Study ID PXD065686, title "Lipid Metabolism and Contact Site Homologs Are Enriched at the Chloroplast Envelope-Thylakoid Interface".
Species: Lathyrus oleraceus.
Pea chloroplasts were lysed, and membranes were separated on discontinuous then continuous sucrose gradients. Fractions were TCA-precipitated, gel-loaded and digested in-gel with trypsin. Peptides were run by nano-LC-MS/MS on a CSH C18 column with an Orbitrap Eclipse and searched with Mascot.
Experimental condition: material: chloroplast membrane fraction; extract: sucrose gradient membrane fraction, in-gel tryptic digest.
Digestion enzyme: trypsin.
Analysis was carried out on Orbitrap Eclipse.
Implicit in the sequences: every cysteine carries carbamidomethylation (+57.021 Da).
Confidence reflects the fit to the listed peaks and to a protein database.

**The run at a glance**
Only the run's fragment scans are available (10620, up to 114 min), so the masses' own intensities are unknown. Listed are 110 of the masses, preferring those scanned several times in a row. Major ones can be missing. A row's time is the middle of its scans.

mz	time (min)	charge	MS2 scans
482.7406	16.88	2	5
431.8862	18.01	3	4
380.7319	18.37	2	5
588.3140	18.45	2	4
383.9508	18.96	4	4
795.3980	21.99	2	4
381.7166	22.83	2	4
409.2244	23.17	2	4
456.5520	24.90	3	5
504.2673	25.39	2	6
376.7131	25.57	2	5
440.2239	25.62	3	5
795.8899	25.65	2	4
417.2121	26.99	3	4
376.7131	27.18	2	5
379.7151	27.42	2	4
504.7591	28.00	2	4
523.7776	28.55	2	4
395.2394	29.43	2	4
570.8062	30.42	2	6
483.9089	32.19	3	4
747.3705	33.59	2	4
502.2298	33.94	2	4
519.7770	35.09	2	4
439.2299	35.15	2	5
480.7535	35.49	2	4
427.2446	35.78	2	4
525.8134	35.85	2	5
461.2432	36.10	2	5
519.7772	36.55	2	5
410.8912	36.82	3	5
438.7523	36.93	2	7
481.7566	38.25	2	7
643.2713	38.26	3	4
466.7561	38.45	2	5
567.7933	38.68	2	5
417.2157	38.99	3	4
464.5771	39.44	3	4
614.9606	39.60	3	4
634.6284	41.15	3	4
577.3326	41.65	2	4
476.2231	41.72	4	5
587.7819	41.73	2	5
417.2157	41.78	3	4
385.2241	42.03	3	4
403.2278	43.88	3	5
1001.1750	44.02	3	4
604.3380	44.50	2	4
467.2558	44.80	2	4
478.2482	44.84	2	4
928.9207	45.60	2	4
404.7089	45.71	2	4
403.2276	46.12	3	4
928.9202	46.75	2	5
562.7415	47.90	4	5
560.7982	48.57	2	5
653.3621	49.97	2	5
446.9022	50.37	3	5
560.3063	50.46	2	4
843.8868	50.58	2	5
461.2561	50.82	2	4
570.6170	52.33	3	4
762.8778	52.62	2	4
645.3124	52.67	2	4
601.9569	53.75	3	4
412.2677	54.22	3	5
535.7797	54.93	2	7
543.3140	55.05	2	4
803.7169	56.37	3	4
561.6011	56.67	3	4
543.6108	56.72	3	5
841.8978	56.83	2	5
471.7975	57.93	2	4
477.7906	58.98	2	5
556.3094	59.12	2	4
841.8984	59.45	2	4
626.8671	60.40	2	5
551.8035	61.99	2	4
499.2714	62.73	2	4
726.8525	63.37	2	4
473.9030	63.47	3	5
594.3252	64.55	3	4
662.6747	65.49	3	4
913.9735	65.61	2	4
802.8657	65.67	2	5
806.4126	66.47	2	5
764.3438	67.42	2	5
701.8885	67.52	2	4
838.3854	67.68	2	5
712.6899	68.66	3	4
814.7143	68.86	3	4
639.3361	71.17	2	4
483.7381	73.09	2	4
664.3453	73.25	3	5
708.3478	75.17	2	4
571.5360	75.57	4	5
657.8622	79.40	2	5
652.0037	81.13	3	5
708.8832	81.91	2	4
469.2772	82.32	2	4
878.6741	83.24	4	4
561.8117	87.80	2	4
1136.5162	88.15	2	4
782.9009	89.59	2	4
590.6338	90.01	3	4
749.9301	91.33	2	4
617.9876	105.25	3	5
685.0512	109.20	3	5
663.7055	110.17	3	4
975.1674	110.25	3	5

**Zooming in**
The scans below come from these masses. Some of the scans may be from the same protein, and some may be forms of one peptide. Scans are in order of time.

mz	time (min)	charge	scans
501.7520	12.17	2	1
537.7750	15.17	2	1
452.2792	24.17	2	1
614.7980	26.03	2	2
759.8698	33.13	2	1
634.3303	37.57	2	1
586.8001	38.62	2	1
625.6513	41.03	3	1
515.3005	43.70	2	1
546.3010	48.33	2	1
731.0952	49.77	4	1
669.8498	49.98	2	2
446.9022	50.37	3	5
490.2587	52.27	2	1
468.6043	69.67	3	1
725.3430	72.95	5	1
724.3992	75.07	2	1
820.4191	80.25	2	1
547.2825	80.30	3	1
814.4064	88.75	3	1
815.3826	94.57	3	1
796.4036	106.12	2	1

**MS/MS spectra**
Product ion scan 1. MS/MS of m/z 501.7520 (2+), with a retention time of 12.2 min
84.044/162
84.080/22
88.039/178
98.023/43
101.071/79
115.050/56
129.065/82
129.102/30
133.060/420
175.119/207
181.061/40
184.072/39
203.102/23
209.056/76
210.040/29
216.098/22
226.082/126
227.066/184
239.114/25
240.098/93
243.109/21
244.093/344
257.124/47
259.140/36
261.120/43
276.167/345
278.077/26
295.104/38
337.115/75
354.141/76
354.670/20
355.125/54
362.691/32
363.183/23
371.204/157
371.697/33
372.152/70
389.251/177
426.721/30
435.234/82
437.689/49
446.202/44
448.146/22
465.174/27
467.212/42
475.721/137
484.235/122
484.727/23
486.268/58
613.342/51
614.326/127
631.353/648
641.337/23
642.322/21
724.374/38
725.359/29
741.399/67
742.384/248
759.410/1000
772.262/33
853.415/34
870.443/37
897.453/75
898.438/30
Assignments:
y1 +R: 175.119
y2 +T: 276.167
y3 +L: 389.251
y5 +QN: 631.353
y6 +Q: 759.410
b2 +DQ: 244.093
b3 +Q: 372.152
y2-NH3: 259.140
y4-NH3: 486.268
y5-H2O: 613.342
y5-NH3: 614.326
y6-H2O: 741.399
y6-NH3: 742.384
y6-H2O 2+: 371.204
y6-NH3 2+: 371.697
y7-NH3: 870.443
y7-H2O 2+: 435.234
b2-H2O: 226.082
b2-NH3: 227.066
b3-H2O: 354.141
b3-NH3: 355.125
a1: 88.039
a2: 216.098
int. QN: 243.109
int. QQ: 257.124
Q-NH3 immonium: 84.044
Q immonium: 101.071
Proposed sequence: DQQQNLTR (prob. 0.99)
Protein: Uncharacterized protein (KIW84_071393, A0A9D4VKF0)

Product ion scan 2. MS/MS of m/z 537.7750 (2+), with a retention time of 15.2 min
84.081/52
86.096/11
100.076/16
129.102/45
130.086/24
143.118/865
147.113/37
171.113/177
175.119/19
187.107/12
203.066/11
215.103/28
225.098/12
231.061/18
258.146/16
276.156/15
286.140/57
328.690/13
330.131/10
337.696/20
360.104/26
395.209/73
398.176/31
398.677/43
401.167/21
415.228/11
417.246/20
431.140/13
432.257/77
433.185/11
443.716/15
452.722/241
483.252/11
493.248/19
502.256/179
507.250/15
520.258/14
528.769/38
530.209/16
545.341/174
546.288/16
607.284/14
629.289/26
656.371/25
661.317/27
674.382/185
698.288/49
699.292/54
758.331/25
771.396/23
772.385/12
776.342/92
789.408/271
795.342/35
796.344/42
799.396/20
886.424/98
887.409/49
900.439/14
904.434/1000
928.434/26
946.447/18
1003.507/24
Assignments:
y1 +K: 147.113
y2 +E: 276.156
y3 +R: 432.257
y4 +I: 545.341
y5 +E: 674.382
y5 2+: 337.696
y6 +D: 789.408
y6 2+: 395.209
y7 +D: 904.434
y7 2+: 452.722
y8 +V: 1003.507
y8 2+: 502.256
b2 +AV: 171.113
b3 +D: 286.140
b4 +D: 401.167
b5 +E: 530.209
b7 +IR: 799.396
b8 +E: 928.434
y1-H2O: 129.102
y1-NH3: 130.086
y3-NH3: 415.228
y5-H2O: 656.371
y5-H2O 2+: 328.690
y6-H2O: 771.396
y6-NH3: 772.385
y7-H2O: 886.424
y7-NH3: 887.409
y7-H2O 2+: 443.716
y8-H2O 2+: 493.248
a2: 143.118
a3: 258.146
a8: 900.439
parent-H2O 2+: 528.769
int. VD-CO: 187.107
int. DD-CO: 203.066
int. VD: 215.103
int. DD: 231.061
int. VDD: 330.131
int. DDE: 360.104
K-NH3 immonium: 84.081
L/I immonium: 86.096
Proposed sequence: AVDDEIREK (prob. 0.99)
Protein: Sec-independent protein translocase protein TATC, chloroplastic (TATC, Q94G17)

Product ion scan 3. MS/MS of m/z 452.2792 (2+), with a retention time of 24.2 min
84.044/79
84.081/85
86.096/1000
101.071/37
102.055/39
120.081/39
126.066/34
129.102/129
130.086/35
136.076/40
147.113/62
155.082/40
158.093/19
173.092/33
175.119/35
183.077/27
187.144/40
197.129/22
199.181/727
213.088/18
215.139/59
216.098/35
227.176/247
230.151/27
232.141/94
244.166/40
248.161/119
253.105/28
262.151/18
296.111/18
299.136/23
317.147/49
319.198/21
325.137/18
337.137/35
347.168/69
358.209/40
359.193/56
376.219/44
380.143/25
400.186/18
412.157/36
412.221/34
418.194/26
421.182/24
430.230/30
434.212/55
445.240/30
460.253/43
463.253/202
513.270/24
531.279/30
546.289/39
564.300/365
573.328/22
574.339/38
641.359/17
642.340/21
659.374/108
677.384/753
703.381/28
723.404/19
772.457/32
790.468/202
Assignments:
y1 +K: 147.113
y2 +T: 248.161
y3 +Q: 376.219
y4 +S: 463.253
y5 +T: 564.300
y6 +L: 677.384
y7 +L: 790.468
b2 +IL: 227.176
y1-H2O: 129.102
y1-NH3: 130.086
y2-H2O: 230.151
y3-H2O: 358.209
y3-NH3: 359.193
y4-H2O: 445.240
y5-H2O: 546.289
y6-H2O: 659.374
y7-H2O: 772.457
a2: 199.181
int. LT-CO: 187.144
int. LT-H2O: 197.129
int. LT: 215.139
int. SQ: 216.098
int. TSQ-H2O: 299.136
int. TSQ: 317.147
int. TSQT: 418.194
int. LTSQ: 430.230
Q-NH3 immonium: 84.044
K-NH3 immonium: 84.081
L/I immonium: 86.096
Q immonium: 101.071
Proposed sequence: ILLTSQTK (prob. 0.99)
Protein: Protein Ycf2 (ycf2, D5MAH4)

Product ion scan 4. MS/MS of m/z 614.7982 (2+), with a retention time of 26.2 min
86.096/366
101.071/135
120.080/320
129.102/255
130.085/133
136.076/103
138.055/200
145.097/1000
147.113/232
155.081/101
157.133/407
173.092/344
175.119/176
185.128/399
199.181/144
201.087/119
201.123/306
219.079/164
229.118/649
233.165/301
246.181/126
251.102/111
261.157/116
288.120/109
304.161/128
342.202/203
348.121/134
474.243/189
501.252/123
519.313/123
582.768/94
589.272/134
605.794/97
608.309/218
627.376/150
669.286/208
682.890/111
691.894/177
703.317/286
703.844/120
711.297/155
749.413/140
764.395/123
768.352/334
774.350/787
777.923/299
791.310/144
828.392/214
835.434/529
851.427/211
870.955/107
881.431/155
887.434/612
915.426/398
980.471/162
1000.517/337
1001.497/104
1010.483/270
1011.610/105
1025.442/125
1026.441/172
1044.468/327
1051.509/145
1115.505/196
Assignments:
y1 +K: 147.113
y2 +N: 261.157
y5 +SM(+15.99)L: 608.309
y7 +GY: 828.392
y8 +S: 915.426
y9 +E: 1044.468
y10 +A: 1115.505
b2 +IA: 185.128
y1-H2O: 129.102
y1-NH3: 130.085
y7-CH4SO: 764.395
y8-CH4SO: 851.427
y9-CH4SO: 980.471
y10-CH4SO: 1051.509
a2: 157.133
parent-H2O 2+: 605.794
int. AES: 288.120
L/I immonium: 86.096
Y immonium: 136.076
Proposed sequence: IAESGYSM(+15.99)LNK (prob. 0.99)
Protein: Uncharacterized protein (KIW84_057316, A0A9D5ANP0)

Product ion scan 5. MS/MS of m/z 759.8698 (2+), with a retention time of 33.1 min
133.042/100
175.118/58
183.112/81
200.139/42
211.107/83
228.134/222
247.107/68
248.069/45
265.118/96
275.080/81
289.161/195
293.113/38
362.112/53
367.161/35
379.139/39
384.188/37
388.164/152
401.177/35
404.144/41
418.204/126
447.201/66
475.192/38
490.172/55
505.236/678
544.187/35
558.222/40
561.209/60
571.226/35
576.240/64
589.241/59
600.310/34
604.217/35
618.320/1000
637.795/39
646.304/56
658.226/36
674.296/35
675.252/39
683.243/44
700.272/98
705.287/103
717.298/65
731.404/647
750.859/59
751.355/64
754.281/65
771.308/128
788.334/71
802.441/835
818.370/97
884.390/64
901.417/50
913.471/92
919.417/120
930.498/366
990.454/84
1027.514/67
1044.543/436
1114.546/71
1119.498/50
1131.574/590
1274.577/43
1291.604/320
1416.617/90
Assignments:
y1 +R: 175.118
y2 +N: 289.161
y3 +E: 418.204
y4 +S: 505.236
y5 +L: 618.320
y6 +I: 731.404
y7 +A: 802.441
y8 +Q: 930.498
y9 +N: 1044.543
y10 +S: 1131.574
y11 +C: 1291.604
y11 2+: 646.304
b2 +LN: 228.134
b3 +C: 388.164
b4 +S: 475.192
b5 +N: 589.241
b6 +Q: 717.298
b7 +A: 788.334
b8 +I: 901.417
y3-NH3: 401.177
y5-H2O: 600.310
y8-NH3: 913.471
y9-NH3: 1027.514
y10-NH3: 1114.546
y11-NH3: 1274.577
y11-NH3 2+: 637.795
b2-NH3: 211.107
b5-H2O: 571.226
b6-NH3: 700.272
b7-NH3: 771.308
b8-NH3: 884.390
a2: 200.139
a4: 447.201
parent-H2O 2+: 750.859
parent-NH3 2+: 751.355
int. CS: 248.069
int. NC: 275.080
int. NCS: 362.112
int. CSNQ: 490.172
C(cam) immonium: 133.042
Proposed sequence: LNCSNQAILSENR (prob. 0.99)
Protein: Cytochrome P450 monooxygenase 37 (KIW84_044339, A0A9D5AVA3)

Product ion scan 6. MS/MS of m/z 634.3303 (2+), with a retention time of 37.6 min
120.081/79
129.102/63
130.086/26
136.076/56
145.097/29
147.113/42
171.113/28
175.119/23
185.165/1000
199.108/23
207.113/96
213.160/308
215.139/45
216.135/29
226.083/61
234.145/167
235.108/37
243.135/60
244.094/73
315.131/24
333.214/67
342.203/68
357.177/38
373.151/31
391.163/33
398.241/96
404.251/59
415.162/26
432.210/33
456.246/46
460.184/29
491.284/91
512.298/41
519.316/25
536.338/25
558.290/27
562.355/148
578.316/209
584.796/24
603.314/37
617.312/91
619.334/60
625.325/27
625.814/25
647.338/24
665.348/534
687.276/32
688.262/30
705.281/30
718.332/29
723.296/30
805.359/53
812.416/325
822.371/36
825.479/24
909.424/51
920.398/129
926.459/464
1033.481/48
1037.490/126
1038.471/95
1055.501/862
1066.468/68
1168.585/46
Assignments:
y1 +K: 147.113
y2 +S: 234.145
y3 +V: 333.214
y4 +A: 404.251
y5 +S: 491.284
y6 +S: 578.316
y7 +S: 665.348
y8 +F: 812.416
y9 +N: 926.459
y10 +E: 1055.501
y11 +I: 1168.585
y11 2+: 584.796
b2 +VI: 213.160
b3 +E: 342.203
b4 +N: 456.246
b5 +F: 603.314
y1-H2O: 129.102
y1-NH3: 130.086
y2-H2O: 216.135
y7-H2O: 647.338
y9-NH3: 909.424
y10-H2O: 1037.490
y10-NH3: 1038.471
a2: 185.165
parent-H2O 2+: 625.325
parent-NH3 2+: 625.814
int. AV: 171.113
int. FS-CO: 207.113
int. IE-CO: 215.139
int. EN-H2O: 226.083
int. FS: 235.108
int. IE: 243.135
int. EN: 244.094
int. IEN: 357.177
int. ENF-H2O: 373.151
int. ENF: 391.163
F immonium: 120.081
Proposed sequence: VIENFSSSAVSK (prob. 0.99)
Protein: G domain-containing protein (KIW84_061688, A0A9D5A791)

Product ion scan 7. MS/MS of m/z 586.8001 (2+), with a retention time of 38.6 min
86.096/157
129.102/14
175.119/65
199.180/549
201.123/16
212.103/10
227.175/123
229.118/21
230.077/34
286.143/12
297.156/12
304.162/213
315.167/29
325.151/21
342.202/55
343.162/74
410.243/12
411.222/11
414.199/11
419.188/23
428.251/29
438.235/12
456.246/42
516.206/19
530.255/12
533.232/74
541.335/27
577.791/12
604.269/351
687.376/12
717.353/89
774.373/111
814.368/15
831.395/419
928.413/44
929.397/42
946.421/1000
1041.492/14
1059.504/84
Assignments:
y1 +R: 175.119
y2 +E: 304.162
y3 +D: 419.188
y4 +N: 533.232
y5 +A: 604.269
y6 +I: 717.353
y7 +G: 774.373
y8 +G: 831.395
y9 +D: 946.421
y10 +L: 1059.504
y10 2+: 530.255
b2 +LL: 227.175
b3 +D: 342.202
b5 +GG: 456.246
y4-NH3: 516.206
y8-NH3: 814.368
y9-H2O: 928.413
y9-NH3: 929.397
y10-H2O: 1041.492
b5-H2O: 438.235
a2: 199.180
a5: 428.251
parent-H2O 2+: 577.791
int. LD-CO: 201.123
int. LD: 229.118
int. ND: 230.077
int. LDGG: 343.162
int. IAND: 414.199
L/I immonium: 86.096
Proposed sequence: LLDGGIANDER (prob. 0.99)
Protein: G domain-containing protein (KIW84_061688, A0A9D5A791)

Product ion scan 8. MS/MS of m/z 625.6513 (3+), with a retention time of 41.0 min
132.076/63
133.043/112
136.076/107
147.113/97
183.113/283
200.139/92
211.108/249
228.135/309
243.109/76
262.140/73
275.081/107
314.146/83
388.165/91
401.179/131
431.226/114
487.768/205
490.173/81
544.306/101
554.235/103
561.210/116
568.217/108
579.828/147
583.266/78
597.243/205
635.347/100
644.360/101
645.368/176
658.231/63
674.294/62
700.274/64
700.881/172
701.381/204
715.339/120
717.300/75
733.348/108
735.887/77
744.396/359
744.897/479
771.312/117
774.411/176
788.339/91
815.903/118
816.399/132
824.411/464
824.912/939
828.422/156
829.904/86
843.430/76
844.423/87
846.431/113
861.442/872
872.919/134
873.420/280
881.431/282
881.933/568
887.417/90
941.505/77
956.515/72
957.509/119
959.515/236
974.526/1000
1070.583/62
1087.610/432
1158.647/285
Against scan 5, the neutral mass is about 356.21 Da heavier. Shared peaks include scan 5's b2, b3, b6 and b7. Shifted by that mass: scan 5's y2 to 645.368 (y5 here), y3 to 774.411 (y6 here), y4 to 861.442 (y7 here), y5 to 974.526 (y8 here), y6 to 1087.610 (y9 here).
Assignments:
y1 +K: 147.113
y2 +D: 262.140
y5 +NRL: 645.368
y6 +E: 774.411
y7 +S: 861.442
y7 2+: 431.226
y8 +L: 974.526
y8 2+: 487.768
y9 +I: 1087.610
y9 2+: 544.306
y10 +A: 1158.647
y10 2+: 579.828
y12 2+ +NQ: 700.881
y13 2+ +S: 744.396
y14 2+ +C: 824.411
y15 2+ +N: 881.431
b2 +LN: 228.135
b3 +C: 388.165
b6 +SNQ: 717.300
b7 +A: 788.339
y7-H2O: 843.430
y7-NH3: 844.423
y8-H2O: 956.515
y8-NH3: 957.509
y9-NH3: 1070.583
y11-NH3 2+: 635.347
y13-NH3 2+: 735.887
y14-NH3 2+: 815.903
y15-NH3 2+: 872.919
b2-NH3: 211.108
b6-NH3: 700.274
b7-NH3: 771.312
a2: 200.139
int. NQ: 243.109
int. NC: 275.081
int. NQA: 314.146
int. SNQA: 401.179
int. CSNQ: 490.173
C(cam) immonium: 133.043
y12 2+ 13C: 701.381
y13 2+ 13C: 744.897
y14-NH3 2+ 13C: 816.399
y15-NH3 2+ 13C: 873.420
y15 2+ 13C: 881.933
Proposed sequence: LNCSNQAILSENRLDK (prob. 0.99)
Protein: Cytochrome P450 monooxygenase 37 (KIW84_044339, A0A9D5AVA3)

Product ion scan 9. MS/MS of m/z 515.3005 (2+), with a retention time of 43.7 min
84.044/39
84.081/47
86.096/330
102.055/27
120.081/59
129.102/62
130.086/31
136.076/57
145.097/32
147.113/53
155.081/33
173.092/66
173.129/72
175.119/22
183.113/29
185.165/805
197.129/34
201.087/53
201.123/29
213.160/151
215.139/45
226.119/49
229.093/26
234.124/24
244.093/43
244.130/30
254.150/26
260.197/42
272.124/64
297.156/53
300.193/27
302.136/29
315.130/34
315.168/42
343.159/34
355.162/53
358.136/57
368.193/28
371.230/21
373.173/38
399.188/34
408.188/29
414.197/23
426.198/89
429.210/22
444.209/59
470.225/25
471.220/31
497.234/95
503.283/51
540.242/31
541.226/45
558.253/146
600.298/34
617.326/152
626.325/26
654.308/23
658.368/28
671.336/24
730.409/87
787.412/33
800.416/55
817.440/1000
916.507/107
Assignments:
y1 +K: 147.113
y2 +I: 260.197
y4 +NE: 503.283
y5 +N: 617.326
y6 +L: 730.409
y7 +S: 817.440
y8 +V: 916.507
b2 +LV: 213.160
b3 +S: 300.193
y1-H2O: 129.102
y1-NH3: 130.086
y3-H2O: 371.230
y5-NH3: 600.298
y7-NH3: 800.416
a2: 185.165
int. SL-CO: 173.129
int. SL-H2O: 183.113
int. SL: 201.123
int. NN: 229.093
int. NE: 244.093
int. SLN-H2O: 297.156
int. SLN: 315.168
int. NNE: 358.136
int. SLNN: 429.210
int. LNNE: 471.220
E-H2O immonium: 84.044
K-NH3 immonium: 84.081
L/I immonium: 86.096
E immonium: 102.055
Proposed sequence: LVSLNNEIK (prob. 0.99)
Protein: Protein Ycf2 (ycf2, D5MAH4)

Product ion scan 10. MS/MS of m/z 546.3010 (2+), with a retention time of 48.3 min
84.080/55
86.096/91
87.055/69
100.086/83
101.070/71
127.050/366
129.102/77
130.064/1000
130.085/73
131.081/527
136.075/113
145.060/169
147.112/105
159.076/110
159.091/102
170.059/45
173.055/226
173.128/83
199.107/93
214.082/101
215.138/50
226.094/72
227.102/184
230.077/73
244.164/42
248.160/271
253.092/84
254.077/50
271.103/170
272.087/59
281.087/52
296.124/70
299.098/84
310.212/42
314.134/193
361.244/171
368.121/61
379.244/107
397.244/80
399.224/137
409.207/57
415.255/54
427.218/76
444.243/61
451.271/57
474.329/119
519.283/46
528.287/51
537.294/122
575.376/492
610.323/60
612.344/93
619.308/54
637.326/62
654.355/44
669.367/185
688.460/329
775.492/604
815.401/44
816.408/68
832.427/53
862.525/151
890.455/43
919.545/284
Assignments:
y1 +K: 147.112
y2 +T: 248.160
y3 +L: 361.244
y4 +L: 474.329
y5 +T: 575.376
y6 +I: 688.460
y7 +S: 775.492
y8 +S: 862.525
y9 +G: 919.545
b2 +GD: 173.055
b3 +G: 230.077
y1-H2O: 129.102
y1-NH3: 130.085
y7-H2O 2+: 379.244
y9-H2O 2+: 451.271
b4-H2O: 299.098
a2: 145.060
parent-H2O 2+: 537.294
int. SITL: 415.255
K-NH3 immonium: 84.080
L/I immonium: 86.096
Proposed sequence: GDGSSITLLTK (prob. 0.99)
Protein: Uncharacterized protein (KIW84_057316, A0A9D5ANP0)

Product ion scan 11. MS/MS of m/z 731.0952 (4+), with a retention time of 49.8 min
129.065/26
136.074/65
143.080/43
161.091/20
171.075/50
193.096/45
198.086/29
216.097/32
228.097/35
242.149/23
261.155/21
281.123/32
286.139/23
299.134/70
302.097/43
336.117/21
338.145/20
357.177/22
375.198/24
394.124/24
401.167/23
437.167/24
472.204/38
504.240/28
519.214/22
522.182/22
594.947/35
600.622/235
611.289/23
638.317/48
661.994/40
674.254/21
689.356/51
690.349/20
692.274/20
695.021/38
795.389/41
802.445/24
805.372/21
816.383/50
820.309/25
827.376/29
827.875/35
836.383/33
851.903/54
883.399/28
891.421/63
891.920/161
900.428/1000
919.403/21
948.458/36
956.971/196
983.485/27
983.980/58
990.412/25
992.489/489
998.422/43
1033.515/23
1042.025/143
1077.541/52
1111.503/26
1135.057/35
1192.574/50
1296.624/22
Assignments: nothing assigned
Proposed sequence: unassigned

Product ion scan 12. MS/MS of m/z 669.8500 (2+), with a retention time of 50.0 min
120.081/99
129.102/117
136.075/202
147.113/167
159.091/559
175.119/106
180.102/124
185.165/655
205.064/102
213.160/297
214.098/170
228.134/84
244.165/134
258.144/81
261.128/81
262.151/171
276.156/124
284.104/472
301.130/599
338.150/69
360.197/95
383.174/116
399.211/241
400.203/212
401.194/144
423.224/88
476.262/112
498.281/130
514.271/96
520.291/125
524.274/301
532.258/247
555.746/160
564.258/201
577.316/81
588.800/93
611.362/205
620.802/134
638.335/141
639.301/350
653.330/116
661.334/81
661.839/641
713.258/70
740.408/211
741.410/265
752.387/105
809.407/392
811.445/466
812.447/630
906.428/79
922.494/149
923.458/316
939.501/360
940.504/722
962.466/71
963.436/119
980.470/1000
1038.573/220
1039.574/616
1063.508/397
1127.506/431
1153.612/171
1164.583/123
Assignments:
y1 +R: 175.119
y2 +S: 262.151
y3 +H: 399.211
y4 +V: 498.281
y5 +L: 611.362
y6 +E: 740.408
y7 +A: 811.445
y8 +Q: 939.501
y9 +V: 1038.573
b2 +WN: 301.130
b3 +V: 400.203
b10: 1164.583
b2-NH3: 284.104
b3-NH3: 383.174
b8-NH3: 923.458
parent-NH3 2+: 661.334
W immonium: 159.091
Proposed sequence: WNVQAELVHSR (prob. 0.99)
Protein: Chlorophyll a-b binding protein, chloroplastic (lhaB, Q41038)

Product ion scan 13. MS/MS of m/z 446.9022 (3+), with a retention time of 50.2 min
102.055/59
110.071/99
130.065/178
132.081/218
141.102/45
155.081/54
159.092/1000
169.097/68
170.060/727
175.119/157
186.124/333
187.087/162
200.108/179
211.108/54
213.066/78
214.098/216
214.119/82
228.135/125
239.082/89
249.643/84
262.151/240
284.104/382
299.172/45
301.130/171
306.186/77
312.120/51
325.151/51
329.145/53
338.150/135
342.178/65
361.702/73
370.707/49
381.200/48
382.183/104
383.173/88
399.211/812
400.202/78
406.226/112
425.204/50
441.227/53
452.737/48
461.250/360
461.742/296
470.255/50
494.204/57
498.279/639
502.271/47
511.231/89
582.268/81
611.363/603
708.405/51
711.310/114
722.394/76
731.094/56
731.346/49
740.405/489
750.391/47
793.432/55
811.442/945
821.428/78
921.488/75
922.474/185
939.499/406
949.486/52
Same neutral mass as scan 12, in a different charge state and at about the same time. The peaks in common include that scan's y1, y2, y3, y4, y5, y6, y7 and y8.
Assignments:
y1 +R: 175.119
y2 +S: 262.151
y3 +H: 399.211
y3 2+: 200.108
y4 +V: 498.279
y4 2+: 249.643
y5 +L: 611.363
y5 2+: 306.186
y6 +E: 740.405
y6 2+: 370.707
y7 +A: 811.442
y7 2+: 406.226
y8 +Q: 939.499
y8 2+: 470.255
b2 +WN: 301.130
b3 +V: 400.202
y3-H2O: 381.200
y6-H2O: 722.394
y6-H2O 2+: 361.702
y7-H2O: 793.432
y8-H2O: 921.488
y8-H2O 2+: 461.250
y8-NH3 2+: 461.742
b2-NH3: 284.104
b3-NH3: 383.173
b4-NH3: 511.231
b5-NH3: 582.268
b6-NH3: 711.310
b8-H2O: 922.474
parent-NH3 3+: 441.227
int. NV-CO: 186.124
int. NV: 214.119
int. VQ: 228.135
int. VQA: 299.172
int. QAE: 329.145
int. NVQ: 342.178
E immonium: 102.055
H immonium: 110.071
W immonium: 159.092
Proposed sequence: WNVQAELVHSR (prob. 0.99)
Protein: Chlorophyll a-b binding protein, chloroplastic (lhaB, Q41038)

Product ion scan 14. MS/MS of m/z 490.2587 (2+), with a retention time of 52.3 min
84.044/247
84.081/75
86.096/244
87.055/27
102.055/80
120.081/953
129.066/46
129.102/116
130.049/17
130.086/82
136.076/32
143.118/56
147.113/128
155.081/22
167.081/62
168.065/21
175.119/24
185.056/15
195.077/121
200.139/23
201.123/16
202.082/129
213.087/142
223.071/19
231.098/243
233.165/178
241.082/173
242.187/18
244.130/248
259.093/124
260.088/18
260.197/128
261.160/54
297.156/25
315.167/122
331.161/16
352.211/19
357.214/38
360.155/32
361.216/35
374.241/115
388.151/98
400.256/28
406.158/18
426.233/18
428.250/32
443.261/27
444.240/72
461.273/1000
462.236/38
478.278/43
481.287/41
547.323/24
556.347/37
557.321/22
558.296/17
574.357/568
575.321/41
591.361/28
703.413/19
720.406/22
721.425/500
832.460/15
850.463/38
Assignments:
y1 +K: 147.113
y2 +L: 260.197
y3 +N: 374.241
y4 +S: 461.273
y5 +L: 574.357
y6 +F: 721.425
y6 2+: 361.216
y7 +E: 850.463
b2 +EE: 259.093
b3 +F: 406.158
y1-H2O: 129.102
y1-NH3: 130.086
y2-H2O: 242.187
y3-NH3: 357.214
y4-H2O: 443.261
y5-H2O: 556.347
y6-H2O: 703.413
y6-H2O 2+: 352.211
y7-H2O: 832.460
b2-H2O: 241.082
b3-H2O: 388.151
a1: 102.055
a2: 231.098
int. LS: 201.123
int. SN: 202.082
int. FL-CO: 233.165
int. FL: 261.160
int. LSN-H2O: 297.156
int. LSN: 315.167
int. LSNL: 428.250
int. FLSN: 462.236
E-H2O immonium: 84.044
K-NH3 immonium: 84.081
L/I immonium: 86.096
N immonium: 87.055
F immonium: 120.081
Proposed sequence: EEFLSNLK (prob. 0.99)
Protein: Protein LOW PSII ACCUMULATION 1, chloroplastic (KIW84_061779, A0A9D4W6R8)

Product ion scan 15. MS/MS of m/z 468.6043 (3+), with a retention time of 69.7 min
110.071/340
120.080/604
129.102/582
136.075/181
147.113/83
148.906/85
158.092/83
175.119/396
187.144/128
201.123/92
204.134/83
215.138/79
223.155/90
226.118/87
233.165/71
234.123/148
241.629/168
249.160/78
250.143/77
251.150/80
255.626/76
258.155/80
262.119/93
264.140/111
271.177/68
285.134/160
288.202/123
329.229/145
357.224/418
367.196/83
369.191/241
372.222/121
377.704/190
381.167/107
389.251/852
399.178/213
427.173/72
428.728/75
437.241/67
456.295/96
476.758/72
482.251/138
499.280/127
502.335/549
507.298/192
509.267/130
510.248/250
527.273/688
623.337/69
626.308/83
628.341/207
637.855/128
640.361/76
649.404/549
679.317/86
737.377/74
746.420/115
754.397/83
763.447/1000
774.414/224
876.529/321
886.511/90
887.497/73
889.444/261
Assignments: nothing assigned
Proposed sequence: unknown

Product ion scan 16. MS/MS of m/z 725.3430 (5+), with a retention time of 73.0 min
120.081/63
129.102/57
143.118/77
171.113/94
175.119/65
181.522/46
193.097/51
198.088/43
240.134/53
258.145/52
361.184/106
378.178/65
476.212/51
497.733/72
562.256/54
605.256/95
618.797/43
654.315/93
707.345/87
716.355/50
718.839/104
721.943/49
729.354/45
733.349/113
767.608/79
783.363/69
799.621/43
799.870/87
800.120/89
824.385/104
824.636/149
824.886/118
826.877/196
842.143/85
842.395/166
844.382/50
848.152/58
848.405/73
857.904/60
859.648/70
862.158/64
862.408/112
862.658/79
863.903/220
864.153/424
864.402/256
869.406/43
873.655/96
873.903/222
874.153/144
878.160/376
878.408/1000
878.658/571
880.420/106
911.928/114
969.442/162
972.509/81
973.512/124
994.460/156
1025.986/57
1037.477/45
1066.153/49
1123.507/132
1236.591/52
Assignments:
y1 +R: 175.119
y3 +GE: 361.184
y4 +D: 476.212
y5 +E: 605.256
y6 +K: 733.349
y7 +F: 880.420
y8 +N: 994.460
y8 2+: 497.733
y9 +E: 1123.507
y9 2+: 562.256
y10 +L: 1236.591
y10 2+: 618.797
y11 2+ +A: 654.315
y12 2+ +E: 718.839
y13 2+ +E: 783.363
y14 2+ +S: 826.877
y16 2+ +GI: 911.928
y17 2+ +D: 969.442
y18 2+ +I: 1025.986
b2 +LG: 171.113
b3 +S: 258.145
y7-H2O: 862.408
b3-H2O: 240.134
a2: 143.118
parent-NH3 5+: 721.943
F immonium: 120.081
Proposed sequence: LGSAVEERPENKDM(+15.99)IDGISEEALENFKEDGER (prob. 0.99)
Protein: Sec-independent protein translocase protein TATC, chloroplastic (TATC, Q94G17)

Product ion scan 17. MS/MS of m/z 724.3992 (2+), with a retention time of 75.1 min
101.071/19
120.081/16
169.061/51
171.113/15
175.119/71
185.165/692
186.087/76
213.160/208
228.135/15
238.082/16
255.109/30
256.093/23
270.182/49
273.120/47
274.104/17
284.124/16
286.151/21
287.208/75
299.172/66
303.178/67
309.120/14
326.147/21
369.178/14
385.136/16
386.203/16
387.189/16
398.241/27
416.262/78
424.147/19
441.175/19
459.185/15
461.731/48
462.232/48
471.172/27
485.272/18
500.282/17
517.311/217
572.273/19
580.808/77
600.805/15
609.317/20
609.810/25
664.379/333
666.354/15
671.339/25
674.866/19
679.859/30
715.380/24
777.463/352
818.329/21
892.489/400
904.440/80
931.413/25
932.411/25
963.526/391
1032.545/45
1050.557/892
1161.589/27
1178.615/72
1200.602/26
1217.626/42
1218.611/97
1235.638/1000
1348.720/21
Assignments:
y1 +R: 175.119
y2 +Q: 303.178
y3 +L: 416.262
y4 +T: 517.311
y5 +F: 664.379
y6 +L: 777.463
y7 +D: 892.489
y8 +A: 963.526
y9 +S: 1050.557
y10 +Q: 1178.615
y11 +G: 1235.638
y12 +I: 1348.720
y12 2+: 674.866
b2 +VI: 213.160
b3 +G: 270.182
b4 +Q: 398.241
b5 +S: 485.272
b7 +AD: 671.339
b10 +LFT: 1032.545
y2-NH3: 286.151
y4-NH3: 500.282
y10-NH3: 1161.589
y10-H2O 2+: 580.808
y11-H2O: 1217.626
y11-NH3: 1218.611
y11-H2O 2+: 609.317
y11-NH3 2+: 609.810
y12-NH3 2+: 666.354
a2: 185.165
int. IG: 171.113
int. GQ: 186.087
int. GQS-H2O: 255.109
int. SAD-H2O: 256.093
int. GQS: 273.120
int. SAD: 274.104
int. IGQ: 299.172
int. IGQS: 386.203
int. SADL: 387.189
Q immonium: 101.071
F immonium: 120.081
Proposed sequence: VIGQSADLFTLQR (prob. 0.99)
Protein: Uncharacterized protein (KIW84_071393, A0A9D4VKF0)

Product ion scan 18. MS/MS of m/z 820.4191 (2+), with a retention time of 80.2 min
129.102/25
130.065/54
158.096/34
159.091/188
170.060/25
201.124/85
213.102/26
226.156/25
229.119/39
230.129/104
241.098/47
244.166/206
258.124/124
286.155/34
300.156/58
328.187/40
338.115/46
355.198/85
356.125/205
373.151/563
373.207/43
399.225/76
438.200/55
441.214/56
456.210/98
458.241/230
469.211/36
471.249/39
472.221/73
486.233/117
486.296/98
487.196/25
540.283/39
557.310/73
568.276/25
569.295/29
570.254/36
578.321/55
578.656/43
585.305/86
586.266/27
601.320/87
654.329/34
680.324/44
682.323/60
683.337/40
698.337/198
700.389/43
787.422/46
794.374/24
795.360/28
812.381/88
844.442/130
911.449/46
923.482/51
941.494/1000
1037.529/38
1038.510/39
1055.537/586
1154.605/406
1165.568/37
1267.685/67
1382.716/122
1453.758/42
Assignments:
y2 +PK: 244.166
y3 +E: 373.207
y4 +I: 486.296
y5 +D: 601.320
y6 +V: 700.389
y7 +S: 787.422
y8 +G: 844.442
y9 +P: 941.494
y9 2+: 471.249
y10 +N: 1055.537
y11 +V: 1154.605
y12 +I: 1267.685
y13 +D: 1382.716
y14 +A: 1453.758
b2 +WA: 258.124
b3 +D: 373.151
b4 +I: 486.233
b5 +V: 585.305
y1-H2O: 129.102
y2-H2O: 226.156
y3-H2O: 355.198
y9-H2O: 923.482
y10-H2O: 1037.529
y10-NH3: 1038.510
y11-NH3 2+: 569.295
b6-NH3: 682.323
a2: 230.129
a4: 458.241
a5: 557.310
int. DI-CO: 201.124
int. DI: 229.119
int. ADI: 300.156
int. DIV: 328.187
int. ADIV: 399.225
int. PGSVD: 456.210
W immonium: 159.091
Proposed sequence: WADIVNPGSVDIEPK (prob. 0.99)
Protein: Chlorophyll a-b binding protein, chloroplastic (KIW84_013739, A0A9D5BL80)

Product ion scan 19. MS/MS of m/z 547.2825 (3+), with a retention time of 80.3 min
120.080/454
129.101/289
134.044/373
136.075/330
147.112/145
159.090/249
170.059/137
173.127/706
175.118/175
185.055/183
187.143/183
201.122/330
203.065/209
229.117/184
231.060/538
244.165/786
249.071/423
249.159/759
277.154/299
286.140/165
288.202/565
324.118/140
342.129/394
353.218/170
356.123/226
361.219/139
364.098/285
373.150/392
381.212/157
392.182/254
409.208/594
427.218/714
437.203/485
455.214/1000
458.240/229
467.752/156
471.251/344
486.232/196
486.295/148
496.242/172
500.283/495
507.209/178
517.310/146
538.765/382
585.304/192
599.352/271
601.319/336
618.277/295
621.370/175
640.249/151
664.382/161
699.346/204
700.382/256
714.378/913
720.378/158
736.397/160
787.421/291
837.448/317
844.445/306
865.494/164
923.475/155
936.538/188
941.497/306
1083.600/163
The same neutral mass as scan 18, at another charge and at about the same time. Recurring here: scan 18's y2, y4, y5, y6, y7, y8, y9 and y9 2+.
Assignments:
y1 +K: 147.112
y2 +P: 244.165
y4 +IE: 486.295
y5 +D: 601.319
y6 +V: 700.382
y7 +S: 787.421
y8 +G: 844.445
y9 +P: 941.497
y9 2+: 471.251
b3 +WAD: 373.150
b4 +I: 486.232
b5 +V: 585.304
b6 +N: 699.346
y1-H2O: 129.101
y9-H2O: 923.475
a4: 458.240
int. DIEP: 455.214
W immonium: 159.090
Proposed sequence: WADIVNPGSVDIEPK (prob. 0.99)
Protein: Chlorophyll a-b binding protein, chloroplastic (KIW84_013739, A0A9D5BL80)

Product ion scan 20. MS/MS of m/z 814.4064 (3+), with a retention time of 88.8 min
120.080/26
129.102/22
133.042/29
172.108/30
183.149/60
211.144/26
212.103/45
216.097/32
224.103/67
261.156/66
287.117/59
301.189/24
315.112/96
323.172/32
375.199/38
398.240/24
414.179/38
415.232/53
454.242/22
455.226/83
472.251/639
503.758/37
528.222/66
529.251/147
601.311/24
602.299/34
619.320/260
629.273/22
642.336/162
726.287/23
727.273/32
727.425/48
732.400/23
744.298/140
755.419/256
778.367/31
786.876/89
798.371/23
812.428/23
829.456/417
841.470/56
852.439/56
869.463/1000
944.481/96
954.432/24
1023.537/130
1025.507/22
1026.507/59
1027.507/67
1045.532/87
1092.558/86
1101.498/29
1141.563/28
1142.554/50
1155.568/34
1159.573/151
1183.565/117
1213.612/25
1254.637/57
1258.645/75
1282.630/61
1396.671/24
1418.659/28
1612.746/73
Assignments:
y2 +NK: 261.156
y3 +N: 375.199
y4 +P: 472.251
y5 +F: 619.320
y6 +I: 732.400
y7 +P: 829.456
y7 2+: 415.232
y8 +D: 944.481
y9 +T: 1045.532
y10 +N: 1159.573
y11 +V: 1258.645
y14 2+ +PGC: 786.876
b4: 529.251
b5 +I: 642.336
b6 +L: 755.419
b7 +N: 869.463
b9 +PG: 1023.537
b10 +C: 1183.565
b11 +V: 1282.630
b12 +N: 1396.671
b14 +TD: 1612.746
y1-H2O: 129.102
y4-H2O: 454.242
y4-NH3: 455.226
y7-NH3: 812.428
y10-H2O: 1141.563
y10-NH3: 1142.554
y14-NH3 2+: 778.367
b7-NH3: 852.439
b9-NH3 2+: 503.758
b14-NH3 2+: 798.371
a6: 727.425
a7: 841.470
a10: 1155.568
a11: 1254.637
int. PI-CO: 183.149
int. PI: 211.144
int. NP: 212.103
int. NT: 216.097
int. PGC: 315.112
int. PGCV: 414.179
int. PGCVN: 528.222
int. PGCVNT: 629.273
F immonium: 120.080
C(cam) immonium: 133.042
Proposed sequence: RWADILNPGCVNTDPIFPNNK (prob. 0.99)
Protein: Chlorophyll a-b binding protein, chloroplastic (lhaB, Q41038)

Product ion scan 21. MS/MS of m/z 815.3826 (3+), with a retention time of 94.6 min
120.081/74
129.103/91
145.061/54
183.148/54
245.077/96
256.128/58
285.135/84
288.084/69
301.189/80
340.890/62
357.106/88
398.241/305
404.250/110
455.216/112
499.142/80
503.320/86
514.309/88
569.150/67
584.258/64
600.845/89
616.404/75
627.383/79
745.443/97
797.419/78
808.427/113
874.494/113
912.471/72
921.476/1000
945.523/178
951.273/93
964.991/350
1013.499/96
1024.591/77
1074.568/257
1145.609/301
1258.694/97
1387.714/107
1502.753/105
Assignments: nothing assigned
Proposed sequence: unidentified

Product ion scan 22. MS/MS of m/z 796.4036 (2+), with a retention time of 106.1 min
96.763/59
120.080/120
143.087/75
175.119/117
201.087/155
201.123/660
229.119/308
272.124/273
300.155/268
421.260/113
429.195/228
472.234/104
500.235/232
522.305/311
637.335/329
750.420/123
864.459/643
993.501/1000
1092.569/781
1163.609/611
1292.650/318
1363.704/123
Assignments:
y1 +R: 175.119
y3 +FV: 421.260
y4 +T: 522.305
y5 +D: 637.335
y6 +L: 750.420
y7 +N: 864.459
y8 +E: 993.501
y9 +V: 1092.569
y10 +A: 1163.609
y11 +E: 1292.650
b2 +DL: 229.119
b3 +A: 300.155
b4 +E: 429.195
b5 +A: 500.235
a2: 201.123
int. AE: 201.087
int. AEA: 272.124
F immonium: 120.080
Proposed sequence: DLAEAVENLDTFVR (prob. 0.99)
Protein: G domain-containing protein (KIW84_061688, A0A9D5A791)

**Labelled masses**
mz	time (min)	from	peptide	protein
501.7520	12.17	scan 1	DQQQNLTR	Uncharacterized protein (A0A9D4VKF0)
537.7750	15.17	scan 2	AVDDEIREK	TATC
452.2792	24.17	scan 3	ILLTSQTK	ycf2
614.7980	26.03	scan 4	IAESGYSM(+15.99)LNK	Uncharacterized protein (A0A9D5ANP0)
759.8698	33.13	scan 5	LNCSNQAILSENR	Cytochrome P450 monooxygenase 37 (A0A9D5AVA3)
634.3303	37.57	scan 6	VIENFSSSAVSK	G domain-containing protein (A0A9D5A791)
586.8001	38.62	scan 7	LLDGGIANDER	G domain-containing protein (A0A9D5A791)
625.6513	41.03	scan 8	LNCSNQAILSENRLDK	Cytochrome P450 monooxygenase 37 (A0A9D5AVA3)
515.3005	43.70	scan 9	LVSLNNEIK	ycf2
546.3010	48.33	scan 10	GDGSSITLLTK	Uncharacterized protein (A0A9D5ANP0)
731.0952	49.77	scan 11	unknown	-
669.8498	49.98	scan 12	WNVQAELVHSR	lhaB
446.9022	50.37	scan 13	WNVQAELVHSR	lhaB
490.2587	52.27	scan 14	EEFLSNLK	Protein LOW PSII ACCUMULATION 1, chloroplastic (A0A9D4W6R8)
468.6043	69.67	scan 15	unknown	-
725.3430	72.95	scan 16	LGSAVEERPENKDM(+15.99)IDGISEEALENFKEDGER	TATC
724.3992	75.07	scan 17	VIGQSADLFTLQR	Uncharacterized protein (A0A9D4VKF0)
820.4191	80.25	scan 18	WADIVNPGSVDIEPK	Chlorophyll a-b binding protein, chloroplastic (A0A9D5BL80)
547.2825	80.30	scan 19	WADIVNPGSVDIEPK	Chlorophyll a-b binding protein, chloroplastic (A0A9D5BL80)
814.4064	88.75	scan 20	RWADILNPGCVNTDPIFPNNK	lhaB
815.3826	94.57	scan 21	unknown	-
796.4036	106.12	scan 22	DLAEAVENLDTFVR	G domain-containing protein (A0A9D5A791)

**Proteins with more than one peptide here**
- Scans 1 and 17: 2 peptides of Uncharacterized protein (KIW84_071393, A0A9D4VKF0). These scans cover residues 261-273 and 285-292 of its 333 residues.
- Scans 2 and 16: 2 peptides of Sec-independent protein translocase protein TATC, chloroplastic (TATC, Q94G17). These scans cover residues 53-61 and 73-104 of its 353 residues.
- Scans 3 and 9: 2 peptides of Protein Ycf2 (ycf2, D5MAH4). These scans cover residues 1718-1725 and 1819-1827 of its 1827 residues.
- Scans 4 and 10: 2 peptides of Uncharacterized protein (KIW84_057316, A0A9D5ANP0). These scans cover residues 222-232 and 481-491 of its 493 residues.
- Scans 5 and 8: 2 peptides of Cytochrome P450 monooxygenase 37 (KIW84_044339, A0A9D5AVA3). These scans cover residues 300-315 of its 436 residues.
- Scans 6, 7 and 22: 3 peptides of G domain-containing protein (KIW84_061688, A0A9D5A791). These scans cover residues 296-306, 788-799 and 883-896 of its 940 residues.
- Scans 12, 13 and 20: 2 peptides of Chlorophyll a-b binding protein, chloroplastic (lhaB, Q41038). These scans cover residues 101-111 and 167-187 of its 269 residues.